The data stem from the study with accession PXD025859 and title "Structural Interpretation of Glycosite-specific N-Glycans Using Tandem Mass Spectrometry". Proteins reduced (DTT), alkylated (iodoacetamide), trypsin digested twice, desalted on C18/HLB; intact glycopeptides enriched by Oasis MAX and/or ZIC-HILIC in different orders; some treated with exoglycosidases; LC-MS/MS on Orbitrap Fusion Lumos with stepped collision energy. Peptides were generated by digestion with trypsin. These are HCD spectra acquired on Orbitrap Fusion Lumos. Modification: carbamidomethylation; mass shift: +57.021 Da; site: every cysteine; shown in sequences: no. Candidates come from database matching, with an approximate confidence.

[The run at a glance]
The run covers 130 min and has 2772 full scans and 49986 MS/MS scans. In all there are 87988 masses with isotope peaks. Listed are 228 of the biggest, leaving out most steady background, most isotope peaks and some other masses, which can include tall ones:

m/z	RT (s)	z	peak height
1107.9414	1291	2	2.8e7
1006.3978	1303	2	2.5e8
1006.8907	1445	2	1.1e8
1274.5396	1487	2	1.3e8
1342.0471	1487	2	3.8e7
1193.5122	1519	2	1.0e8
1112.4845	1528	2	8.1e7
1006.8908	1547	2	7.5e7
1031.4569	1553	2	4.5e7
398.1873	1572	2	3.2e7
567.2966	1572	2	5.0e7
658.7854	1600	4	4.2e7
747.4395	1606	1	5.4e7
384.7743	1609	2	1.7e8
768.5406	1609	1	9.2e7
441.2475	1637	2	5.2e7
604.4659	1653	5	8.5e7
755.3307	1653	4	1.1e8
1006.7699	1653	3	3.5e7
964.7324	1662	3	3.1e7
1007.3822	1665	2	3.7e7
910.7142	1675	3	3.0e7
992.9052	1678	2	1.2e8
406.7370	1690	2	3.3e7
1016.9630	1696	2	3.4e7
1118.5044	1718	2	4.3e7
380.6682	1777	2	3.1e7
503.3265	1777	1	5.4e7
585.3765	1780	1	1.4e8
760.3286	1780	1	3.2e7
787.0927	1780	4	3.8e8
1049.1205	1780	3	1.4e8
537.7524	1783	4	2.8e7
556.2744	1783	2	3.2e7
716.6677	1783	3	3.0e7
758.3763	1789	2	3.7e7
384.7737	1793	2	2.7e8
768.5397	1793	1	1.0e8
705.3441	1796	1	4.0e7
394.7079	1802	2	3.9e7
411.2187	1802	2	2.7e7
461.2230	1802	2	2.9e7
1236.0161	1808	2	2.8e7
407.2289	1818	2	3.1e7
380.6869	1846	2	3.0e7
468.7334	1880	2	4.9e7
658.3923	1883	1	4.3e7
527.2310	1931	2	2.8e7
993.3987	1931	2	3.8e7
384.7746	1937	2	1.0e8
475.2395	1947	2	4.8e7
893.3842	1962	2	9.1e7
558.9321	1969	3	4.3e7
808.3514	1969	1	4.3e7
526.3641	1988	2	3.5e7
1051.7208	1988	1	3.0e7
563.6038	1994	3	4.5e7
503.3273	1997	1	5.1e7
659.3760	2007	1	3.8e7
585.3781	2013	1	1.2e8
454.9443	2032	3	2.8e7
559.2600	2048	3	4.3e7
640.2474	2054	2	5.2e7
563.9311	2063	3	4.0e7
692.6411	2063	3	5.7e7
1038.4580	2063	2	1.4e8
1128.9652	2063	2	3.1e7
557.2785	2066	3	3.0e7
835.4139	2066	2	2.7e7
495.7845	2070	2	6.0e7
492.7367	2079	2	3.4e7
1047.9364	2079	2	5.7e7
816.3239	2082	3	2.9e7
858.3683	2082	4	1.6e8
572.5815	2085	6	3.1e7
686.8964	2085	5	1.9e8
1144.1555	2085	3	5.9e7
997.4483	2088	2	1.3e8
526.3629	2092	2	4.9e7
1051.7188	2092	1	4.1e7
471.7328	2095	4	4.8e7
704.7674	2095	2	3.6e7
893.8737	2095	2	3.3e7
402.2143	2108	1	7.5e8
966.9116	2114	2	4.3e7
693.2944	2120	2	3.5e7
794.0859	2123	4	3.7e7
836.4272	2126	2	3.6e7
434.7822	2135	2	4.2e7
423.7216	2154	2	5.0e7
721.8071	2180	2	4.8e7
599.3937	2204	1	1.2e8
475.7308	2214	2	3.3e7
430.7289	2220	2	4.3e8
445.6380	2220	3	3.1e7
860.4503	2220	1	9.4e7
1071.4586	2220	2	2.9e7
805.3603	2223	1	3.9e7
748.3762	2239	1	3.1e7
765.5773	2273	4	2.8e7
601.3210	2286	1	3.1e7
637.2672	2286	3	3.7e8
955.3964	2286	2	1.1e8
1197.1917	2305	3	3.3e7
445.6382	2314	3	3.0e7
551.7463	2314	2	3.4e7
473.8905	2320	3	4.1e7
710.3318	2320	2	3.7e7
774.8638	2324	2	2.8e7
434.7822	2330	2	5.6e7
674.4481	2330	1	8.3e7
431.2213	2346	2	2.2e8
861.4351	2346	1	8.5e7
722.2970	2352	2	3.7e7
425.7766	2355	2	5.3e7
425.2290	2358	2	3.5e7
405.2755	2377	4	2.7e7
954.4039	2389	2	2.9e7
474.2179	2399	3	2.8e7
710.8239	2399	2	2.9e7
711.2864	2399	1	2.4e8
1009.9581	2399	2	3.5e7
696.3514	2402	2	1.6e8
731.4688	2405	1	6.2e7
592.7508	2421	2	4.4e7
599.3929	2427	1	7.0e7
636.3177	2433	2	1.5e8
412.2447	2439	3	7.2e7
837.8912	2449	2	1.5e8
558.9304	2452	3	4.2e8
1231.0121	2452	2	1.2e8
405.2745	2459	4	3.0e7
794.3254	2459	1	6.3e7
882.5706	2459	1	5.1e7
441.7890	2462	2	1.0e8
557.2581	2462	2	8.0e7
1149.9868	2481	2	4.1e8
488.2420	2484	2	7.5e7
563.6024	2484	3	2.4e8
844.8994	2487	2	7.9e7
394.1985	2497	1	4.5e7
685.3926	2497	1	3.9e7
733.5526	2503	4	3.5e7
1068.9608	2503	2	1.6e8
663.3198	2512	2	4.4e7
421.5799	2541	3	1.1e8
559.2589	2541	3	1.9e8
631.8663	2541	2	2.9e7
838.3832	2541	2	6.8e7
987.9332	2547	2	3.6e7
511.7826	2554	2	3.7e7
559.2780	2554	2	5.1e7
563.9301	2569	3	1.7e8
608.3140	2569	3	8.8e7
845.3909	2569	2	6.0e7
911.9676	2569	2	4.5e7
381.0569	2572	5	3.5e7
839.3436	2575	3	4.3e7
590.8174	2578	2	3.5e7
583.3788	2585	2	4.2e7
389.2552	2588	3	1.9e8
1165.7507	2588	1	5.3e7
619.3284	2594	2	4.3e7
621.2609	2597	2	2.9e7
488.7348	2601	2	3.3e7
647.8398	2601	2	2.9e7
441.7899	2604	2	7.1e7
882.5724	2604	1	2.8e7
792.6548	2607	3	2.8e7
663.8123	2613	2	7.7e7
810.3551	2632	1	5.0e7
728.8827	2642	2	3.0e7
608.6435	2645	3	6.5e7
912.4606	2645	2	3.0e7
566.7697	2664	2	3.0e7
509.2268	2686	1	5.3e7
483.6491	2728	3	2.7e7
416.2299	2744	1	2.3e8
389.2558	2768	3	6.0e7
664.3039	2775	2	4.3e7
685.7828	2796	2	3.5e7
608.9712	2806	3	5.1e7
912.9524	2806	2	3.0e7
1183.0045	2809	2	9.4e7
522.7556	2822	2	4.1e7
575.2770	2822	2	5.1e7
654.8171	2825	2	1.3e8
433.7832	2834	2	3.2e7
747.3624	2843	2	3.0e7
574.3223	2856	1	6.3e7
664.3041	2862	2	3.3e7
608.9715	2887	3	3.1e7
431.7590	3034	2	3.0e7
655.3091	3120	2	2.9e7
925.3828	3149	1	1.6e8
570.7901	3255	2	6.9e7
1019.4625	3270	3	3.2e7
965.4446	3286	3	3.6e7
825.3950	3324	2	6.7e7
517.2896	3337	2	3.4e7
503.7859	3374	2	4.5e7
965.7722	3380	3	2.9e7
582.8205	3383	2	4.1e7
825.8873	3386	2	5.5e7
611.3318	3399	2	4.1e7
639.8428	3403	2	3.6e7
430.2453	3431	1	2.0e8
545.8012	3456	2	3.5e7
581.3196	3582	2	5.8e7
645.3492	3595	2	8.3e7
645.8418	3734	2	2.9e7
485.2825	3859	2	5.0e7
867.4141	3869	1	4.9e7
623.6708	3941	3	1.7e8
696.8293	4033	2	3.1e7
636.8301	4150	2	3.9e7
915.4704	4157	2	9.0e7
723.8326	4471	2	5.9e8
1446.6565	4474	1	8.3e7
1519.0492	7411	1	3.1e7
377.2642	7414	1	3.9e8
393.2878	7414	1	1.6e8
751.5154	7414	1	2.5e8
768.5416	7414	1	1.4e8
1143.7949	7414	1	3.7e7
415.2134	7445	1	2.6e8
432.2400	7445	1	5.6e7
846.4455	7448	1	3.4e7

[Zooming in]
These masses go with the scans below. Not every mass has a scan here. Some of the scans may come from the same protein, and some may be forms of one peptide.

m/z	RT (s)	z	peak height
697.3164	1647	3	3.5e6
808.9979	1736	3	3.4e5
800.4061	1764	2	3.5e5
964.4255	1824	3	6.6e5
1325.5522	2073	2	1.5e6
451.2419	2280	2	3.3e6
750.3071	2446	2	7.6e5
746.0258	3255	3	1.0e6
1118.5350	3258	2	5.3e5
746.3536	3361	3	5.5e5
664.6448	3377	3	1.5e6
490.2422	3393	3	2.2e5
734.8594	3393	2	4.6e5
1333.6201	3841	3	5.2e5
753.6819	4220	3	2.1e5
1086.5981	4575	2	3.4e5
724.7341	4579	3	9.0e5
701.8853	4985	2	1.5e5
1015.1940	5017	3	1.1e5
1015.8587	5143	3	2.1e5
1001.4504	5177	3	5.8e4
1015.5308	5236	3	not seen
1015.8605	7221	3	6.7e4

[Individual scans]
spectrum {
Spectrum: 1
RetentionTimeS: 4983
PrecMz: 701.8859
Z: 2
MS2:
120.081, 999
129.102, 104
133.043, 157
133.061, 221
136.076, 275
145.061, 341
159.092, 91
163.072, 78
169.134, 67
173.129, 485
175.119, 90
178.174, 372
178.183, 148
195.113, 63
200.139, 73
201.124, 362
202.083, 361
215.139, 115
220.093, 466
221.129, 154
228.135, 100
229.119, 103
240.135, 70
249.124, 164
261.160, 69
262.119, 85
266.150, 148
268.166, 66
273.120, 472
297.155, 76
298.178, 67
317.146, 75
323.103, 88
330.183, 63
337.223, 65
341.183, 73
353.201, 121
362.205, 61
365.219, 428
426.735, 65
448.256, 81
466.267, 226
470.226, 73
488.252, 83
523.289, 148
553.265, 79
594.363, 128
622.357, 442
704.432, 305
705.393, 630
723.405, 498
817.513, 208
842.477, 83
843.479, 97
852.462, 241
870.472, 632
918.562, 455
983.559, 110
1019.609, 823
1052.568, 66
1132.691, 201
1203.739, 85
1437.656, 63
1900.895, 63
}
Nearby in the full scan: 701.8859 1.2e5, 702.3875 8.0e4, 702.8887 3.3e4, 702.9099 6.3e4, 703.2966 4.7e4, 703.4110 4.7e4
Fragment annotation: Imm-F = 120.081, y2 = 133.061, a2 = 173.129, b2 = 201.124, y3-H2O = 202.083, y3 = 220.093, internal PPA = 266.150, internal PAV = 268.166, b3 = 298.178, internal TFL = 362.205, internal VPPA = 365.219, b5-H2O = 448.256, b5 = 466.267, internal PPAVTG = 523.289, b8-H2O = 705.393, b8 = 723.405
First choice: TVPPAVTGVTFLSGG
Match confidence: highly likely, 90%
Protein: Fructose-bisphosphate aldolase A (Aldoa, P05064)

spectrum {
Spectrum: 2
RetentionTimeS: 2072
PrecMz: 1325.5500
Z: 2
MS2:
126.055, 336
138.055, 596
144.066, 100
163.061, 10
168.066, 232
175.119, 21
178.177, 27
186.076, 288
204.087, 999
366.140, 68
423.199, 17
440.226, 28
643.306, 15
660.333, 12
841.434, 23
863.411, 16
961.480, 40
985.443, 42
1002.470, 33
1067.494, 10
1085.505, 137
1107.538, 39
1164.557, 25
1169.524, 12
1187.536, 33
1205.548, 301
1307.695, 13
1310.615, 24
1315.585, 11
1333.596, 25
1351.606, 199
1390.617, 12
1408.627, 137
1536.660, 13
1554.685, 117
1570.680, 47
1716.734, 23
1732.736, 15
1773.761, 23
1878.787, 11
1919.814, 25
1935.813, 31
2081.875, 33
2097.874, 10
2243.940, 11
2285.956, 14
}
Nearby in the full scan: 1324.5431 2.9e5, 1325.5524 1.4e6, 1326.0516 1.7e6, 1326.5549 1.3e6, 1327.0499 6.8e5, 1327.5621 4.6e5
Fragment annotation: -
First choice: unknown

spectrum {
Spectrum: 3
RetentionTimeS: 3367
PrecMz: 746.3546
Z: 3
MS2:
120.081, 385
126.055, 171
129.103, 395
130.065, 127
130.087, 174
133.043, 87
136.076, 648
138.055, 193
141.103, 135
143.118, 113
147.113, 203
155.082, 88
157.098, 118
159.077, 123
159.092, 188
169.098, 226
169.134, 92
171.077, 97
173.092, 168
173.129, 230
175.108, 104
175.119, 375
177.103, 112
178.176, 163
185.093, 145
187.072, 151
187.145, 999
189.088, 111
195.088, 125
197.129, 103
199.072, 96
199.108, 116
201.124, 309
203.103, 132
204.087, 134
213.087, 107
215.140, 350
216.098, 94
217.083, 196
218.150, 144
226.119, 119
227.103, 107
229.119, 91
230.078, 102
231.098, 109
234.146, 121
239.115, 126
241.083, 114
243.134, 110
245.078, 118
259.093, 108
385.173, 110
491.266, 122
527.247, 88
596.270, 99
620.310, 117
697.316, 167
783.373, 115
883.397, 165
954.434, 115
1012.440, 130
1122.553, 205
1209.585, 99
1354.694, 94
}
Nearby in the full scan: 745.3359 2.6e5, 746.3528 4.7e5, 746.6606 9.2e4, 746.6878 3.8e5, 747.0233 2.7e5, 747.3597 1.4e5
Fragment annotation: y1-H2O = 129.103, y1-NH3 = 130.087, Imm-C(cam) = 133.043, Imm-Y = 136.076, y1 = 147.113, a2 = 187.145, b2-H2O = 197.129, y2-NH3 = 201.124, b2 = 215.140, y2 = 218.150, y4 = 491.266, y5 = 620.310, y6 = 783.373, y8 = 954.434
First choice: TLQ(deam)ITHVSEADSGNYQ(deam)CIAK
Match confidence: more likely than not, 75%
Other possibilities: TLQITHVSEADSGNYQ(deam)CIAK via the M+1 peak, less likely, 5%
The 1 Da shift has two readings: isotope or deamidation.
Protein: Neuronal cell adhesion molecule (Nrcam, Q810U4), if the peptide is right

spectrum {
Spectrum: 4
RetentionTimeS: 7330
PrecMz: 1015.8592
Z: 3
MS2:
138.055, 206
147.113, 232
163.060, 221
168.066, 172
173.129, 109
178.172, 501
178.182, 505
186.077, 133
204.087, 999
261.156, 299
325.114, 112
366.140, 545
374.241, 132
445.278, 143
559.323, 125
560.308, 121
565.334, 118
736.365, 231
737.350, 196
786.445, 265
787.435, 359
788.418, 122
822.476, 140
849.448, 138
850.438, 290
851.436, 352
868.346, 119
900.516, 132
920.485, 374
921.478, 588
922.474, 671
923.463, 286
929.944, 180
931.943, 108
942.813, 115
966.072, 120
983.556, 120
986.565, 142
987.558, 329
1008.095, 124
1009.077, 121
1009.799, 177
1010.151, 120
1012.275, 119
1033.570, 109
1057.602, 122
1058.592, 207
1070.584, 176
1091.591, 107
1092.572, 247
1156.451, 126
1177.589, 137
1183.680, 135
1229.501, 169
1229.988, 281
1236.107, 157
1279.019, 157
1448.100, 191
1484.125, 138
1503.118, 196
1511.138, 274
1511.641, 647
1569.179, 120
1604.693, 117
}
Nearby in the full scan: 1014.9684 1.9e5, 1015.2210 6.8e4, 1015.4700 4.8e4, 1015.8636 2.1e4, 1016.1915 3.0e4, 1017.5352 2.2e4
Fragment annotation: y1 = 147.113, a2 = 173.129, y2 = 261.156, y3 = 374.241, y4 = 445.278, y5 = 559.323, b6 = 565.334, y7 = 787.435, b9 = 822.476, y8 = 900.516, y9 = 987.558, y10 = 1058.592, b11 = 1070.584, b12 = 1183.680
First choice: TVPPAVTGVTFLSGGQSEEEASIN(deam)LNAINK via the M+1 peak
Match confidence: highly likely, 85%
Protein: Fructose-bisphosphate aldolase A (Aldoa, P05064)

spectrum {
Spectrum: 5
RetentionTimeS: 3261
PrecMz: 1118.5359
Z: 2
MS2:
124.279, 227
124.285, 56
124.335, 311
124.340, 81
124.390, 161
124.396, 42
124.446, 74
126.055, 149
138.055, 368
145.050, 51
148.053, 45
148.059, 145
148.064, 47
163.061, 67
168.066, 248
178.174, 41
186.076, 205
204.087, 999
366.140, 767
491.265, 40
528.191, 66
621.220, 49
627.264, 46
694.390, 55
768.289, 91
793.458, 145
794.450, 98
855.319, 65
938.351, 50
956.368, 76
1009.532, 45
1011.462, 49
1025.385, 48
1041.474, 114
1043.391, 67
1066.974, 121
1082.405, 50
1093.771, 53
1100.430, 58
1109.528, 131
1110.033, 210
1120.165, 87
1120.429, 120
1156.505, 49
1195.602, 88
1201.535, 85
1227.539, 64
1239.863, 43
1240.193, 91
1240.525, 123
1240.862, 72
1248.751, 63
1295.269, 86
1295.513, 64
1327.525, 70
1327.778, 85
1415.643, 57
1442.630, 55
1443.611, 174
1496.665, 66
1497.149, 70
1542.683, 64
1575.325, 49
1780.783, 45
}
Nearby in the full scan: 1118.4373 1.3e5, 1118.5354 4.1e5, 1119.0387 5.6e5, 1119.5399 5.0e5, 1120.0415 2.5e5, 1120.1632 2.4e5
Fragment annotation: y4 = 491.265, b6 = 694.390, b7 = 793.458, b9 = 1009.532, y18++ = 1011.462, y9 = 1041.474, parent-H2O++ = 1109.528, parent-NH3++ = 1110.033, y10 = 1156.505, b11 = 1195.602, y11 = 1227.539, y13 = 1443.611, y14 = 1542.683, y16 = 1780.783
First choice: TLQITHVSEADSGNYQ(deam)CIAK
Match confidence: more likely than not, 75%
Other possibilities: TLQITHVSEADSGN(deam)YQCIAK, less likely, 15%
Positional isomers that this scan does not fully resolve.
Protein: Neuronal cell adhesion molecule (Nrcam, Q810U4)

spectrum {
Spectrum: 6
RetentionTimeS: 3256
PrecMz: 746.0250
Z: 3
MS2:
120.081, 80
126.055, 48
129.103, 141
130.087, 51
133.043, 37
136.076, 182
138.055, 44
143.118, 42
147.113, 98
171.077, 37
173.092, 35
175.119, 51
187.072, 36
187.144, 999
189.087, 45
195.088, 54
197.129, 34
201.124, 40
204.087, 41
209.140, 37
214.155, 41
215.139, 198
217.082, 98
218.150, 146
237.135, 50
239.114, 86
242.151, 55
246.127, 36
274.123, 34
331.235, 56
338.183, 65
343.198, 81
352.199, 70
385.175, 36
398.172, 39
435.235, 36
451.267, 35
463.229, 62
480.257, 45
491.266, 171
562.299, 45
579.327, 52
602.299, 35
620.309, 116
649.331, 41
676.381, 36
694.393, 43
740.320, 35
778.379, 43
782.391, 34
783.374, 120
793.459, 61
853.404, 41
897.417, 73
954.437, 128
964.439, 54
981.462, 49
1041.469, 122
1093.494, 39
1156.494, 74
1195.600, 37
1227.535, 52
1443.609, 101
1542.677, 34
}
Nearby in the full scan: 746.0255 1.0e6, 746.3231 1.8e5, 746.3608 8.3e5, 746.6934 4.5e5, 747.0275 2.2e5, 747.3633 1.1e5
Fragment annotation: y1-H2O = 129.103, y1-NH3 = 130.087, Imm-C(cam) = 133.043, Imm-Y = 136.076, y1 = 147.113, internal AD = 187.072, a2 = 187.144, internal SE-CO = 189.087, b2-H2O = 197.129, y2-NH3 = 201.124, internal HV-CO = 209.140, internal LQ-CO = 214.155, b2 = 215.139, internal SE = 217.082, y2 = 218.150, internal HV = 237.135, internal TH = 239.114, internal LQ = 242.151, internal CI-CO = 246.127, internal CI = 274.123, y3 = 331.235, internal THV = 338.183, b3 = 343.198, internal ITH = 352.199, internal ITHV = 451.267, internal QITH = 480.257, y4 = 491.266, y5 = 620.309, b6-H2O = 676.381, b6 = 694.393, y6 = 783.374, b7 = 793.459, y7 = 897.417, y8 = 954.437, y9 = 1041.469, y10 = 1156.494, b11 = 1195.600, y11 = 1227.535, y13 = 1443.609, y14 = 1542.677
First choice: TLQITHVSEADSGNYQ(deam)CIAK
Match confidence: almost certain, 98%
Protein: Neuronal cell adhesion molecule (Nrcam, Q810U4)

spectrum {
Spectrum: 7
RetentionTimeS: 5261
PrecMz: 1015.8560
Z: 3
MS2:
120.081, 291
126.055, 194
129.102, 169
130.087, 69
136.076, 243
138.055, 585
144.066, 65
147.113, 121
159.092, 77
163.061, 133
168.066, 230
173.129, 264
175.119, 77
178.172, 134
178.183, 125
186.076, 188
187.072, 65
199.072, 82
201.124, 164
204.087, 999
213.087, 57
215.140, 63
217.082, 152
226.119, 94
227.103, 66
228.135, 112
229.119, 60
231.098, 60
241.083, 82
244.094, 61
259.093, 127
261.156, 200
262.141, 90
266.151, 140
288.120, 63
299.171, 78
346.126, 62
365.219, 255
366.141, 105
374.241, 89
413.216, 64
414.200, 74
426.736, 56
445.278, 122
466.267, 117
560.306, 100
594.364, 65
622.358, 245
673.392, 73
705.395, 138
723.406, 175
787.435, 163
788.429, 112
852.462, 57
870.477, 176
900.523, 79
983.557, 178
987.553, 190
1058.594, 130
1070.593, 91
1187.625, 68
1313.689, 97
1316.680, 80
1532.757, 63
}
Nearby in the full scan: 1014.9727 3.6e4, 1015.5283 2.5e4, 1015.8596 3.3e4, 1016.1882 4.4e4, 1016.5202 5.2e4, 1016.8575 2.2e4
Fragment annotation: Imm-F = 120.081, y1-H2O = 129.102, y1-NH3 = 130.087, y1 = 147.113, a2 = 173.129, b2 = 201.124, y2 = 261.156, internal PPA = 266.151, internal EAS = 288.120, internal AIN = 299.171, internal SEE = 346.126, internal VPPA = 365.219, y3 = 374.241, internal NLN(deam)A = 414.200, y4 = 445.278, b5 = 466.267, y5 = 560.306, y6 = 673.392, b8-H2O = 705.395, b8 = 723.406, y7 = 787.435, y8 = 900.523, y9 = 987.553, y10 = 1058.594, b11 = 1070.593, y11 = 1187.625, y12 = 1316.680, y14 = 1532.757
First choice: TVPPAVTGVTFLSGGQSEEEASINLN(deam)AINK via the M+1 peak
Match confidence: highly likely, 85%
Protein: Fructose-bisphosphate aldolase A (Aldoa, P05064)

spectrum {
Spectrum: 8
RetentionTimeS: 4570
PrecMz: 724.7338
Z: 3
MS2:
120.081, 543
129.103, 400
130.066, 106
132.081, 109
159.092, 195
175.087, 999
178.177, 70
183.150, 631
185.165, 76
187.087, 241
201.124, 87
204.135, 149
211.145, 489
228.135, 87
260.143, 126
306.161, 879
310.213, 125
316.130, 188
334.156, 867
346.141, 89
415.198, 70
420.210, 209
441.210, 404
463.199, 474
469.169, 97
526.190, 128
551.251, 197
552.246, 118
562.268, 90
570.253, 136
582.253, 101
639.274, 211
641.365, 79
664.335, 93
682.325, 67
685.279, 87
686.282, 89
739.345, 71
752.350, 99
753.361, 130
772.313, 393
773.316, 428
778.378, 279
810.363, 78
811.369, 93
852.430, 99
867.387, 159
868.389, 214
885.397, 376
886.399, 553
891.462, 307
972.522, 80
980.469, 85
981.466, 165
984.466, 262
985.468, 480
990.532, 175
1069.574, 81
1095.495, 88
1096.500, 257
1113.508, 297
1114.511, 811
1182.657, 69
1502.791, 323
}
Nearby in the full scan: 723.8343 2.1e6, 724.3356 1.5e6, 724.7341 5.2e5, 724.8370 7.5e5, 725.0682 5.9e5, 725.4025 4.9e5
Fragment annotation: y1-H2O = 129.103, a2 = 183.150, y2 = 204.135, b2 = 211.145, b3 = 310.213, y4 = 420.210, y5 = 551.251, b13++ = 641.365, y6 = 664.335, y7 = 778.378, y8 = 891.462, y9-H2O = 972.522, y9 = 990.532, b11 = 1069.574, b12 = 1182.657, y15 = 1502.791
First choice: PLVTMKPGSGTLVINIMSEGK
Match confidence: almost certain, 99%
Protein: Neuronal cell adhesion molecule (Nrcam, Q810U4)

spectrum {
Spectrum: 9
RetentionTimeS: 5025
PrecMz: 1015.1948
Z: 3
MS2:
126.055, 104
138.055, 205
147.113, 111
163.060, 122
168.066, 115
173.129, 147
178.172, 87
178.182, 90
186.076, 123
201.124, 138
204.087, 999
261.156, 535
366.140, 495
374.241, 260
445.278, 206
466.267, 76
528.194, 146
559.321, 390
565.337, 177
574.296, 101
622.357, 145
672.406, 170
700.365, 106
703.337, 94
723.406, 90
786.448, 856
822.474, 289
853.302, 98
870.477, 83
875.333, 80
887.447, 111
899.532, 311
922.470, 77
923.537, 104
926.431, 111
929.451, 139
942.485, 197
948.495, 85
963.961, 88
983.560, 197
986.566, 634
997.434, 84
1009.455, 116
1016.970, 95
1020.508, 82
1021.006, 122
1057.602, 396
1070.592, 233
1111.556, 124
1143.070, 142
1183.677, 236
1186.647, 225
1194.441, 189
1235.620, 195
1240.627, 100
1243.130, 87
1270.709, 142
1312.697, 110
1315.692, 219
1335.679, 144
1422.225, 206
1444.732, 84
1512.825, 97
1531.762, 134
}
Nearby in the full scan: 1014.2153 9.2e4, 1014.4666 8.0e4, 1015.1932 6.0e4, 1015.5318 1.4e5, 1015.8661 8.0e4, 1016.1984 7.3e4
Relative to scan 1, this peptide measures about 1640.81 Da heavier. The peaks in common include that scan's b2, b5 and b8.
Fragment annotation: y1 = 147.113, a2 = 173.129, b2 = 201.124, y2 = 261.156, y3 = 374.241, y4 = 445.278, b5 = 466.267, y5 = 559.321, b6 = 565.337, y6 = 672.406, b8 = 723.406, y7 = 786.448, b9 = 822.474, y8 = 899.532, y28+++ = 948.495, y9 = 986.566, y10 = 1057.602, b11 = 1070.592, y21++ = 1111.556, b12 = 1183.677, y11 = 1186.647, b13 = 1270.709, y12 = 1315.692, y28++ = 1422.225, y13 = 1444.732, y14 = 1531.762
First choice: TVPPAVTGVTFLSGGQSEEEASINLNAINK
Match confidence: almost certain, 99%
Protein: Fructose-bisphosphate aldolase A (Aldoa, P05064)

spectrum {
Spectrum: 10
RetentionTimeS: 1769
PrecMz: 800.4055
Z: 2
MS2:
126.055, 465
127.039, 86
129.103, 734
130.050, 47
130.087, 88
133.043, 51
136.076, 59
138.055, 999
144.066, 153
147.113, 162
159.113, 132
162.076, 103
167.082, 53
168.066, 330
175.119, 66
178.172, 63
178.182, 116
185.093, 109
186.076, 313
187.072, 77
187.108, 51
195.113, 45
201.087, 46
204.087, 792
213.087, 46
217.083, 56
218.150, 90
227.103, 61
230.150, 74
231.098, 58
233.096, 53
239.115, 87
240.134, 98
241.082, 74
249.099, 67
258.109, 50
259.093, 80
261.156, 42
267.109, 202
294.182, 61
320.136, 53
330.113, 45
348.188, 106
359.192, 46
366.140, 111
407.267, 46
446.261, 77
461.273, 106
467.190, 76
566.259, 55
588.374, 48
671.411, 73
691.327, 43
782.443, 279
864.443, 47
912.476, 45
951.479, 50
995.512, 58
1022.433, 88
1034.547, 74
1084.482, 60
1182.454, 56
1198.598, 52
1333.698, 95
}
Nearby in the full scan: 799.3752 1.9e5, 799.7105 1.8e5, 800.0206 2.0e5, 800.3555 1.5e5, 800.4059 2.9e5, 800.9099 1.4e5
Fragment annotation: y1-H2O = 129.103, y1-NH3 = 130.087, y1 = 147.113, a2 = 239.115, b2-H2O = 249.099, b2 = 267.109, b3-H2O = 320.136, b4 = 467.190, b5 = 566.259, y10 = 1034.547, y13 = 1333.698
First choice: HQ(deam)AEVSGTQTTAQLK
Match confidence: more likely than not, 75%
Protein: Neuronal cell adhesion molecule (Nrcam, Q810U4), if the peptide is right

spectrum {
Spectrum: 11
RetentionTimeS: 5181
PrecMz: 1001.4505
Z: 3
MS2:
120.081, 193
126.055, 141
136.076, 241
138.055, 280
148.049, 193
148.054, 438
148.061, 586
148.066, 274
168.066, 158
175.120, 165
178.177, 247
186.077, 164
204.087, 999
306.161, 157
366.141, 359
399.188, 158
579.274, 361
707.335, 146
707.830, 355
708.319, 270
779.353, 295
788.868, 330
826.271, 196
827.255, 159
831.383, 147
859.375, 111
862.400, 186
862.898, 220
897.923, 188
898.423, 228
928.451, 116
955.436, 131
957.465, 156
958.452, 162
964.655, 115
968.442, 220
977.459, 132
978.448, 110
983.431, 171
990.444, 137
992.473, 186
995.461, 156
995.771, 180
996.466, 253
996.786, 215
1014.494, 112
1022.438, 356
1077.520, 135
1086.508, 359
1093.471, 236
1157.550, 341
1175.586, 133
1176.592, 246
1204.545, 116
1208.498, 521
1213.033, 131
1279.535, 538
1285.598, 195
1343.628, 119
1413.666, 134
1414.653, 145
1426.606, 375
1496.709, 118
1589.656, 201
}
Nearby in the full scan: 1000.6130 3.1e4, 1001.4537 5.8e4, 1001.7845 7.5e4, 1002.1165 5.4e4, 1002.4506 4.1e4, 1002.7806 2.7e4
Fragment annotation: Imm-F = 120.081, Imm-Y = 136.076, y1 = 175.120, y2 = 306.161, y4 = 579.274, b12++ = 707.335, y5 = 708.319, y6 = 779.353, b13++ = 788.868, y14++ = 859.375, b14++ = 862.400, b14++ M+1 = 862.898, b15++ = 897.923, b15++ M+1 = 898.423, b16++ = 955.436, b8 = 957.465, parent-NH3+++ = 995.771, y8 = 1022.438, b9 = 1086.508, y9 = 1093.471, b10 = 1157.550, y10 = 1208.498, y11 = 1279.535, b11 = 1285.598, b12 = 1413.666, y12 = 1426.606, y13 = 1589.656
First choice: RQDLEDSLQ(deam)AQQYFADANEAQ(deam)SWMR
Match confidence: about even, 50%
Other possibilities: RQ(deam)DLEDSLQAQQYFADANEAQ(deam)SWMR, about even, 40%
Positional isomers that this scan does not fully resolve.
Protein: Spectrin alpha chain, non-erythrocytic 1 (SPTAN1, P07751, Gallus gallus)

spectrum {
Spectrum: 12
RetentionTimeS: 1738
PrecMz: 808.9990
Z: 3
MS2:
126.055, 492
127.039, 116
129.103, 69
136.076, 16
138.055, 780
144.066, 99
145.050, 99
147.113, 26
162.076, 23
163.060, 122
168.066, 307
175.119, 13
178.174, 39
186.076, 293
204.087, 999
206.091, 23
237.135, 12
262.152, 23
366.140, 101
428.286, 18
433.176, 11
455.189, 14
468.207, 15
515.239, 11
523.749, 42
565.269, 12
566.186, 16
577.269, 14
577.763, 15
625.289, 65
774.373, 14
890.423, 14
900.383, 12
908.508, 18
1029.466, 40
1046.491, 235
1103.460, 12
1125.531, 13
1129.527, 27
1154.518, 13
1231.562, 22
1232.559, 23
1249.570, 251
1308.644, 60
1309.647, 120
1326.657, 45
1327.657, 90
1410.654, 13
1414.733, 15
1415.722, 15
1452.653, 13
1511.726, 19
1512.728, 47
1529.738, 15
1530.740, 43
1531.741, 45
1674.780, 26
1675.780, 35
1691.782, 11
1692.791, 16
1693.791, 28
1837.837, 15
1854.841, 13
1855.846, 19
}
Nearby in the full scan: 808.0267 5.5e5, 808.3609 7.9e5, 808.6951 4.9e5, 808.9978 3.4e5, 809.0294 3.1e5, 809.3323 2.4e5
Fragment annotation: y1-H2O = 129.103, HexNAc fragment = 138.055, HexNAc fragment = 144.066, y1 = 147.113, HexNAc-2H2O = 168.066, HexNAc-H2O = 186.076, HexNAc = 204.087, HexHexNAc = 366.140, Y0++ = 523.749, Y1++ = 625.289, y6 = 774.373, b8 = 900.383, Y0 = 1046.491, Y1 = 1249.570, Y2 = 1452.653
First choice: N(HexNAc2Hex6)GTHFDIDK
Match confidence: highly likely, 90%
Protein: Neuronal cell adhesion molecule (Nrcam, Q810U4) (or a close relative)

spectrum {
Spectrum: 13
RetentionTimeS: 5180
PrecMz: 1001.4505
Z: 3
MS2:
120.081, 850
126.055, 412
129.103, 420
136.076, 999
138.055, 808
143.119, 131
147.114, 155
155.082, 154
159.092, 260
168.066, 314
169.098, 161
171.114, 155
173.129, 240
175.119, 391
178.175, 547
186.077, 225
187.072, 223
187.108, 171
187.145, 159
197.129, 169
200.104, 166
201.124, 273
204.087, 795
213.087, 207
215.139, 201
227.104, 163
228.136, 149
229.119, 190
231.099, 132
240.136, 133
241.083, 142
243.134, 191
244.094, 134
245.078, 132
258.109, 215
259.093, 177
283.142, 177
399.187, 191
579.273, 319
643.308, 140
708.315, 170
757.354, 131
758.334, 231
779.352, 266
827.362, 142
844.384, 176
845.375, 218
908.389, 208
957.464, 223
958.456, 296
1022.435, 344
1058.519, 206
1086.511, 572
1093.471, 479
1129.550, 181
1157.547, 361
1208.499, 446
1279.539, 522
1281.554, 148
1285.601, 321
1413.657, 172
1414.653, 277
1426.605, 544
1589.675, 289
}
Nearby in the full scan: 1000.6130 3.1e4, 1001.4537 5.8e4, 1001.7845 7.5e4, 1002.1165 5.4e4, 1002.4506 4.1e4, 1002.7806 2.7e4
Fragment annotation: Imm-F = 120.081, Imm-Y = 136.076, Imm-W = 159.092, internal SL-CO = 173.129, y1 = 175.119, internal AD = 187.072, internal QA = 200.104, internal SL = 201.124, internal LE-CO = 215.139, internal DL = 229.119, internal LE = 243.134, internal NE = 244.094, internal Q(deam)D = 245.078, internal ADA = 258.109, y4 = 579.273, b5 = 643.308, y5 = 708.315, b6 = 758.334, y6 = 779.352, b7-H2O = 827.362, b7 = 845.375, y7 = 908.389, b8 = 958.456, y8 = 1022.435, a9 = 1058.519, b9 = 1086.511, y9 = 1093.471, a10 = 1129.550, b10 = 1157.547, y10 = 1208.499, y11 = 1279.539, b11 = 1285.601, b12 = 1413.657, b12 M+1 = 1414.653, y12 = 1426.605, y13 = 1589.675
First choice: RQ(deam)DLEDSLQAQQYFADANEAQ(deam)SWMR
Match confidence: about even, 60%
Other possibilities: RQDLEDSLQ(deam)AQQYFADANEAQ(deam)SWMR, less likely, 35%
Positional isomers that this scan does not fully resolve.
Protein: Spectrin alpha chain, non-erythrocytic 1 (SPTAN1, P07751, Gallus gallus)

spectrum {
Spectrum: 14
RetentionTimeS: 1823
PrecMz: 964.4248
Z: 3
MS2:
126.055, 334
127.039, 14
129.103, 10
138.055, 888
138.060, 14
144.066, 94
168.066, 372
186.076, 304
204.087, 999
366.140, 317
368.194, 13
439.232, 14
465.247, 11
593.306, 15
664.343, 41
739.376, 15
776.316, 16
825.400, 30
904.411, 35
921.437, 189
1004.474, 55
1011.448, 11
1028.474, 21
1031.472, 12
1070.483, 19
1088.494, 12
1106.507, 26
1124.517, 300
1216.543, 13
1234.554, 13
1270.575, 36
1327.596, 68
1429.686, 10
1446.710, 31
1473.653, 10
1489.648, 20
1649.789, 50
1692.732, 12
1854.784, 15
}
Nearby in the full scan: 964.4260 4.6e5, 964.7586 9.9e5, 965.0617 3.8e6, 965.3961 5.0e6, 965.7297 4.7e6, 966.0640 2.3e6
Fragment annotation: -
First choice: unknown

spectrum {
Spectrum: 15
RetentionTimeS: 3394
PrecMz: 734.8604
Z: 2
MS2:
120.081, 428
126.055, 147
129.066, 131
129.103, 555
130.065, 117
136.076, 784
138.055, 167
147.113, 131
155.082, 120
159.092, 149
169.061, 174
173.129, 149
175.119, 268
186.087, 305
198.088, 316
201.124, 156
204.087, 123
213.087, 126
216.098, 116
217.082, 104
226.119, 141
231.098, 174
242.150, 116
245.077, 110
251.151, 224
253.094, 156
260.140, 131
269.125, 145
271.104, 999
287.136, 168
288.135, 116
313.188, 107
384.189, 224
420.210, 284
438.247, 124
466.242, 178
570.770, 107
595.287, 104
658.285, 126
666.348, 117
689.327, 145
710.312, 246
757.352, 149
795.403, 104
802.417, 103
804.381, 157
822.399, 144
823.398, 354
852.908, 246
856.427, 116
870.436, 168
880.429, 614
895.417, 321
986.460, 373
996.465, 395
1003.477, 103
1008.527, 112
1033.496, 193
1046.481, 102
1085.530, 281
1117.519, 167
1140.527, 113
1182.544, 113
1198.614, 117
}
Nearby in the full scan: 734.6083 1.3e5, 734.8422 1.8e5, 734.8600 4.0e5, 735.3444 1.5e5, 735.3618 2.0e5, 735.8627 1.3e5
Fragment annotation: Imm-Y = 136.076, b3-H2O = 198.088, b3 = 216.098, y2-H2O = 253.094, y2 = 271.104, y3 = 384.189, a5 = 438.247, b5 = 466.242, y9++ = 570.770, b6 = 595.287, b7 = 710.312, a8 = 795.403, b8 = 823.398, y7-H2O = 856.427, b9 = 986.460, y8 = 1003.477, b10 = 1085.530, y9 = 1140.527, b11 = 1198.614
First choice: GSALHEDIYVLHD
Match confidence: almost certain, 99%
Protein: Neuronal cell adhesion molecule (Nrcam, Q810U4)

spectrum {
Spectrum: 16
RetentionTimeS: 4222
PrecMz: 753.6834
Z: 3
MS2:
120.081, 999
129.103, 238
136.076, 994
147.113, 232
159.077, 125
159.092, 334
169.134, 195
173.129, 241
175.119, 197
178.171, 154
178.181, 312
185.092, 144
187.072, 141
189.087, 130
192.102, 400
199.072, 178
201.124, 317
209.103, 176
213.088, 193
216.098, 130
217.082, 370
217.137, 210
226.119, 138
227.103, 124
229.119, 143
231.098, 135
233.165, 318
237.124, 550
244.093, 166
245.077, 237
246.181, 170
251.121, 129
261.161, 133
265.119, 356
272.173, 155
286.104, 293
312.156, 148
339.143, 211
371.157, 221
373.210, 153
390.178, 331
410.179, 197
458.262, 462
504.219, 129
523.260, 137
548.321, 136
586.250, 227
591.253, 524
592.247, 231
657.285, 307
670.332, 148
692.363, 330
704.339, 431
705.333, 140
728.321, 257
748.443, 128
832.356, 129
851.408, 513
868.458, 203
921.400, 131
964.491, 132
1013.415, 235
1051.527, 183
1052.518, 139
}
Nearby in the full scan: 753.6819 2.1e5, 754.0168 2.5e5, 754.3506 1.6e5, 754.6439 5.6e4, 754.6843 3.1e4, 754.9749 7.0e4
Fragment annotation: Imm-F = 120.081, Imm-Y = 136.076, internal SGA = 216.098, a2 = 237.124, b2 = 265.119, internal SNH = 339.143, internal PSGQ(deam) = 371.157, y3 = 390.178, internal SNHA = 410.179, y4 = 504.219, y5 = 591.253, y6 = 704.339, y13++ = 705.333, b9-H2O = 832.356, y7 = 851.408, b10 = 921.400, y8 = 964.491, y9 = 1051.527
First choice: YTPSGQ(deam)SGAAASESLFISNHAY
Match confidence: more likely than not, 75%
Protein: Fructose-bisphosphate aldolase A (Aldoa, P05064), if the peptide is right

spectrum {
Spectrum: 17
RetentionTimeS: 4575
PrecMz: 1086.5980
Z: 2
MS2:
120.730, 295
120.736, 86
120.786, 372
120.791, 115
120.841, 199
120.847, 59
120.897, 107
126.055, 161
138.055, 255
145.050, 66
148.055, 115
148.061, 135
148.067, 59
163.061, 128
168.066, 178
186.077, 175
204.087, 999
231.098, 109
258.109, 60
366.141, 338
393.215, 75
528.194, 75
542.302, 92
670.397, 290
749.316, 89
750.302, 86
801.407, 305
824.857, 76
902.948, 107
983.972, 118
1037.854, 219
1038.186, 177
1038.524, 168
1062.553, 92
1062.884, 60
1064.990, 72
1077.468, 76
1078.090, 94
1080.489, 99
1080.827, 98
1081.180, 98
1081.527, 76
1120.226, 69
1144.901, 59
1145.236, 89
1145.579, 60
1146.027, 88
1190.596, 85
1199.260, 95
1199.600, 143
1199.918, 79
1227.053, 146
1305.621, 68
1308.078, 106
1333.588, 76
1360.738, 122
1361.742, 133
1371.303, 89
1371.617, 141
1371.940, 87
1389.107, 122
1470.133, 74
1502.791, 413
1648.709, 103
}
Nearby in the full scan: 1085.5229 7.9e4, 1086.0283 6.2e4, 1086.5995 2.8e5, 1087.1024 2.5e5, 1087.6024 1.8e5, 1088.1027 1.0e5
Fragment annotation: b5 = 542.302, b6 = 670.397, parent-NH3++ = 1078.090, y15 = 1502.791
First choice: PLVTMKPGSGTLVINIMSEGK
Match confidence: about even, 50%
Protein: Neuronal cell adhesion molecule (Nrcam, Q810U4), if the peptide is right

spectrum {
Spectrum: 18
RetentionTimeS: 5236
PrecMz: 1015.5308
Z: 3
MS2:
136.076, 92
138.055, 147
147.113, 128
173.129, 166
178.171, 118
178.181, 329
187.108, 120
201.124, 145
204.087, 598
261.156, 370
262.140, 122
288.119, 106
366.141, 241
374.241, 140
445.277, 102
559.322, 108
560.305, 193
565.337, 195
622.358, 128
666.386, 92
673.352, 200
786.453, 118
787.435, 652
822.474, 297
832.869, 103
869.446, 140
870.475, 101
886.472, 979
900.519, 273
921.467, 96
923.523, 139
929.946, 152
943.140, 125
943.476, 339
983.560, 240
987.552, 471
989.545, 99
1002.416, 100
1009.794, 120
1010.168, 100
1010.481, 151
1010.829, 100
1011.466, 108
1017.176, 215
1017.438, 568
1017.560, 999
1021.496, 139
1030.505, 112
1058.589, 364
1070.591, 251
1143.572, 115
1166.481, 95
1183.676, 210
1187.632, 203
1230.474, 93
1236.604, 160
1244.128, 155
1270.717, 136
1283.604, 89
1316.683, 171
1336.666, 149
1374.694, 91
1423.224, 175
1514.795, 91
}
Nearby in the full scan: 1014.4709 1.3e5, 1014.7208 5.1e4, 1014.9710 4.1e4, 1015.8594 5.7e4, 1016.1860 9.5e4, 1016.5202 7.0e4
Compared with scan 9, this peptide measures about 1.01 Da heavier. Shared peaks include that scan's b9, b11, b12, b13, y1, y2, y3 and y4. Moved by the same mass: that scan's y9 to 987.552, y10 to 1058.589, y11 to 1187.632, y12 to 1316.683.
Fragment annotation: y1 = 147.113, a2 = 173.129, b2 = 201.124, y2 = 261.156, internal EAS = 288.119, y3 = 374.241, y4 = 445.277, y5 = 560.305, b6 = 565.337, b7 = 666.386, y7 = 787.435, b9 = 822.474, y8 = 900.519, b10 = 923.523, y9 = 987.552, y10 = 1058.589, b11 = 1070.591, b12 = 1183.676, y11 = 1187.632, b13 = 1270.717, y12 = 1316.683
First choice: TVPPAVTGVTFLSGGQSEEEASINLN(deam)AINK
Match confidence: about even, 55%
Other possibilities: TVPPAVTGVTFLSGGQSEEEASIN(deam)LNAINK, less likely, 35%
Positional isomers that this scan does not fully resolve.
Protein: Fructose-bisphosphate aldolase A (Aldoa, P05064)

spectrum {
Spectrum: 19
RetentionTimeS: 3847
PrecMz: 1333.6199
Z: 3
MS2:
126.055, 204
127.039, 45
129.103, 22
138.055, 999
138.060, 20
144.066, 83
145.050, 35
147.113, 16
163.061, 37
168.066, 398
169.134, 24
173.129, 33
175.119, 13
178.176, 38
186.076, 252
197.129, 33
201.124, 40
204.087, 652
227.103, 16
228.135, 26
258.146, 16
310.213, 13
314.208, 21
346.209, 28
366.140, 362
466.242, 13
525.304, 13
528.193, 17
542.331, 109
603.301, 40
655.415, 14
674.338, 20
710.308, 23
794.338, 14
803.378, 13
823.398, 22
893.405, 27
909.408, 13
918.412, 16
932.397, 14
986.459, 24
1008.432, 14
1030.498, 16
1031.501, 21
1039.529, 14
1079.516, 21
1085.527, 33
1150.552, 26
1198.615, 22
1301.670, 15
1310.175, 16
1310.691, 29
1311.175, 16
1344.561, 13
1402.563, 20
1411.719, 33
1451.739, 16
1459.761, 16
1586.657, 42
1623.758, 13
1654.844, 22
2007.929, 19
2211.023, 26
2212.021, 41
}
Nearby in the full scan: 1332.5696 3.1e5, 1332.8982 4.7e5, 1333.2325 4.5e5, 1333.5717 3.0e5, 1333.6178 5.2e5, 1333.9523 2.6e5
Fragment annotation: y1-H2O = 129.103, HexNAc fragment = 138.055, HexNAc fragment = 144.066, y1 = 147.113, HexNAc-2H2O = 168.066, internal PV-CO = 169.134, HexNAc-H2O = 186.076, internal PV = 197.129, HexNAc = 204.087, y2-NH3 = 258.146, internal IPV = 310.213, y3 = 346.209, HexHexNAc = 366.140, b5 = 466.242, y5-NH3 = 525.304, Hex2HexNAc = 528.193, y5 = 542.331, y6 = 655.415, b7 = 710.308, b8 = 823.398, b9 = 986.459, b10 = 1085.527, b11 = 1198.615, Y0++ = 1310.175, Y1++ = 1411.719
First choice: GSALHEDIYVLHDN(HexNAc2Hex6)GTLEIPVAQK via the M+1 peak
Match confidence: highly likely, 90%
Protein: Neuronal cell adhesion molecule (Nrcam, Q810U4)

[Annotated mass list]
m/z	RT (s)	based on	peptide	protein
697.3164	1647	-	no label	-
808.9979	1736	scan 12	N(HexNAc2Hex6)GTHFDIDK	Nrcam (or a close relative)
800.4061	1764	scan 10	HQ(deam)AEVSGTQTTAQLK (uncertain)	Nrcam, if the peptide is right
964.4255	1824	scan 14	no label	-
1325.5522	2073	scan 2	no label	-
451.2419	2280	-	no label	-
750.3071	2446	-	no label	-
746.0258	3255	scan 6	TLQITHVSEADSGNYQ(deam)CIAK	Nrcam
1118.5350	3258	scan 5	TLQITHVSEADSGNYQ(deam)CIAK (site uncertain)	Nrcam
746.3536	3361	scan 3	TLQ(deam)ITHVSEADSGNYQ(deam)CIAK (uncertain)	Nrcam, if the peptide is right
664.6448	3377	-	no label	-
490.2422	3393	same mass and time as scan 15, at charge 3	GSALHEDIYVLHD	Nrcam
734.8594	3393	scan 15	GSALHEDIYVLHD	Nrcam
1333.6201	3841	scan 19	GSALHEDIYVLHDN(HexNAc2Hex6)GTLEIPVAQK via the M+1 peak	Nrcam
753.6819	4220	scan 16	YTPSGQ(deam)SGAAASESLFISNHAY (uncertain)	Aldoa, if the peptide is right
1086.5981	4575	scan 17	PLVTMKPGSGTLVINIMSEGK (uncertain)	Nrcam, if the peptide is right
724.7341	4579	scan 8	PLVTMKPGSGTLVINIMSEGK	Nrcam
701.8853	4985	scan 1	TVPPAVTGVTFLSGG	Aldoa
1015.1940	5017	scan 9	TVPPAVTGVTFLSGGQSEEEASINLNAINK	Aldoa
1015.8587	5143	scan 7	TVPPAVTGVTFLSGGQSEEEASINLN(deam)AINK via the M+1 peak	Aldoa
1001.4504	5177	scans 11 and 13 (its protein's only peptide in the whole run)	RQ(deam)DLEDSLQAQQYFADANEAQ(deam)SWMR (site uncertain)	SPTAN1 (rests on one peptide)
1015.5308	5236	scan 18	TVPPAVTGVTFLSGGQSEEEASINLN(deam)AINK (site uncertain)	Aldoa
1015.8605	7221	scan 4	TVPPAVTGVTFLSGGQSEEEASIN(deam)LNAINK via the M+1 peak	Aldoa

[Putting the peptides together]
- Scans 1, 4, 7, 9 and 18: 2 peptides of Fructose-bisphosphate aldolase A (Aldoa, P05064). These scans cover residues 260-289 of its 364 residues. Scan 16 may belong here too.
- Scans 5, 6, 8, 12, 15 and 19: 5 peptides of Neuronal cell adhesion molecule (Nrcam, Q810U4). These scans cover residues 77-85, 87-107, 318-337 and 488-511 of its 1256 residues. 1 of the peptides could also come from a close relative. Scans 3, 10 and 17 may belong here too.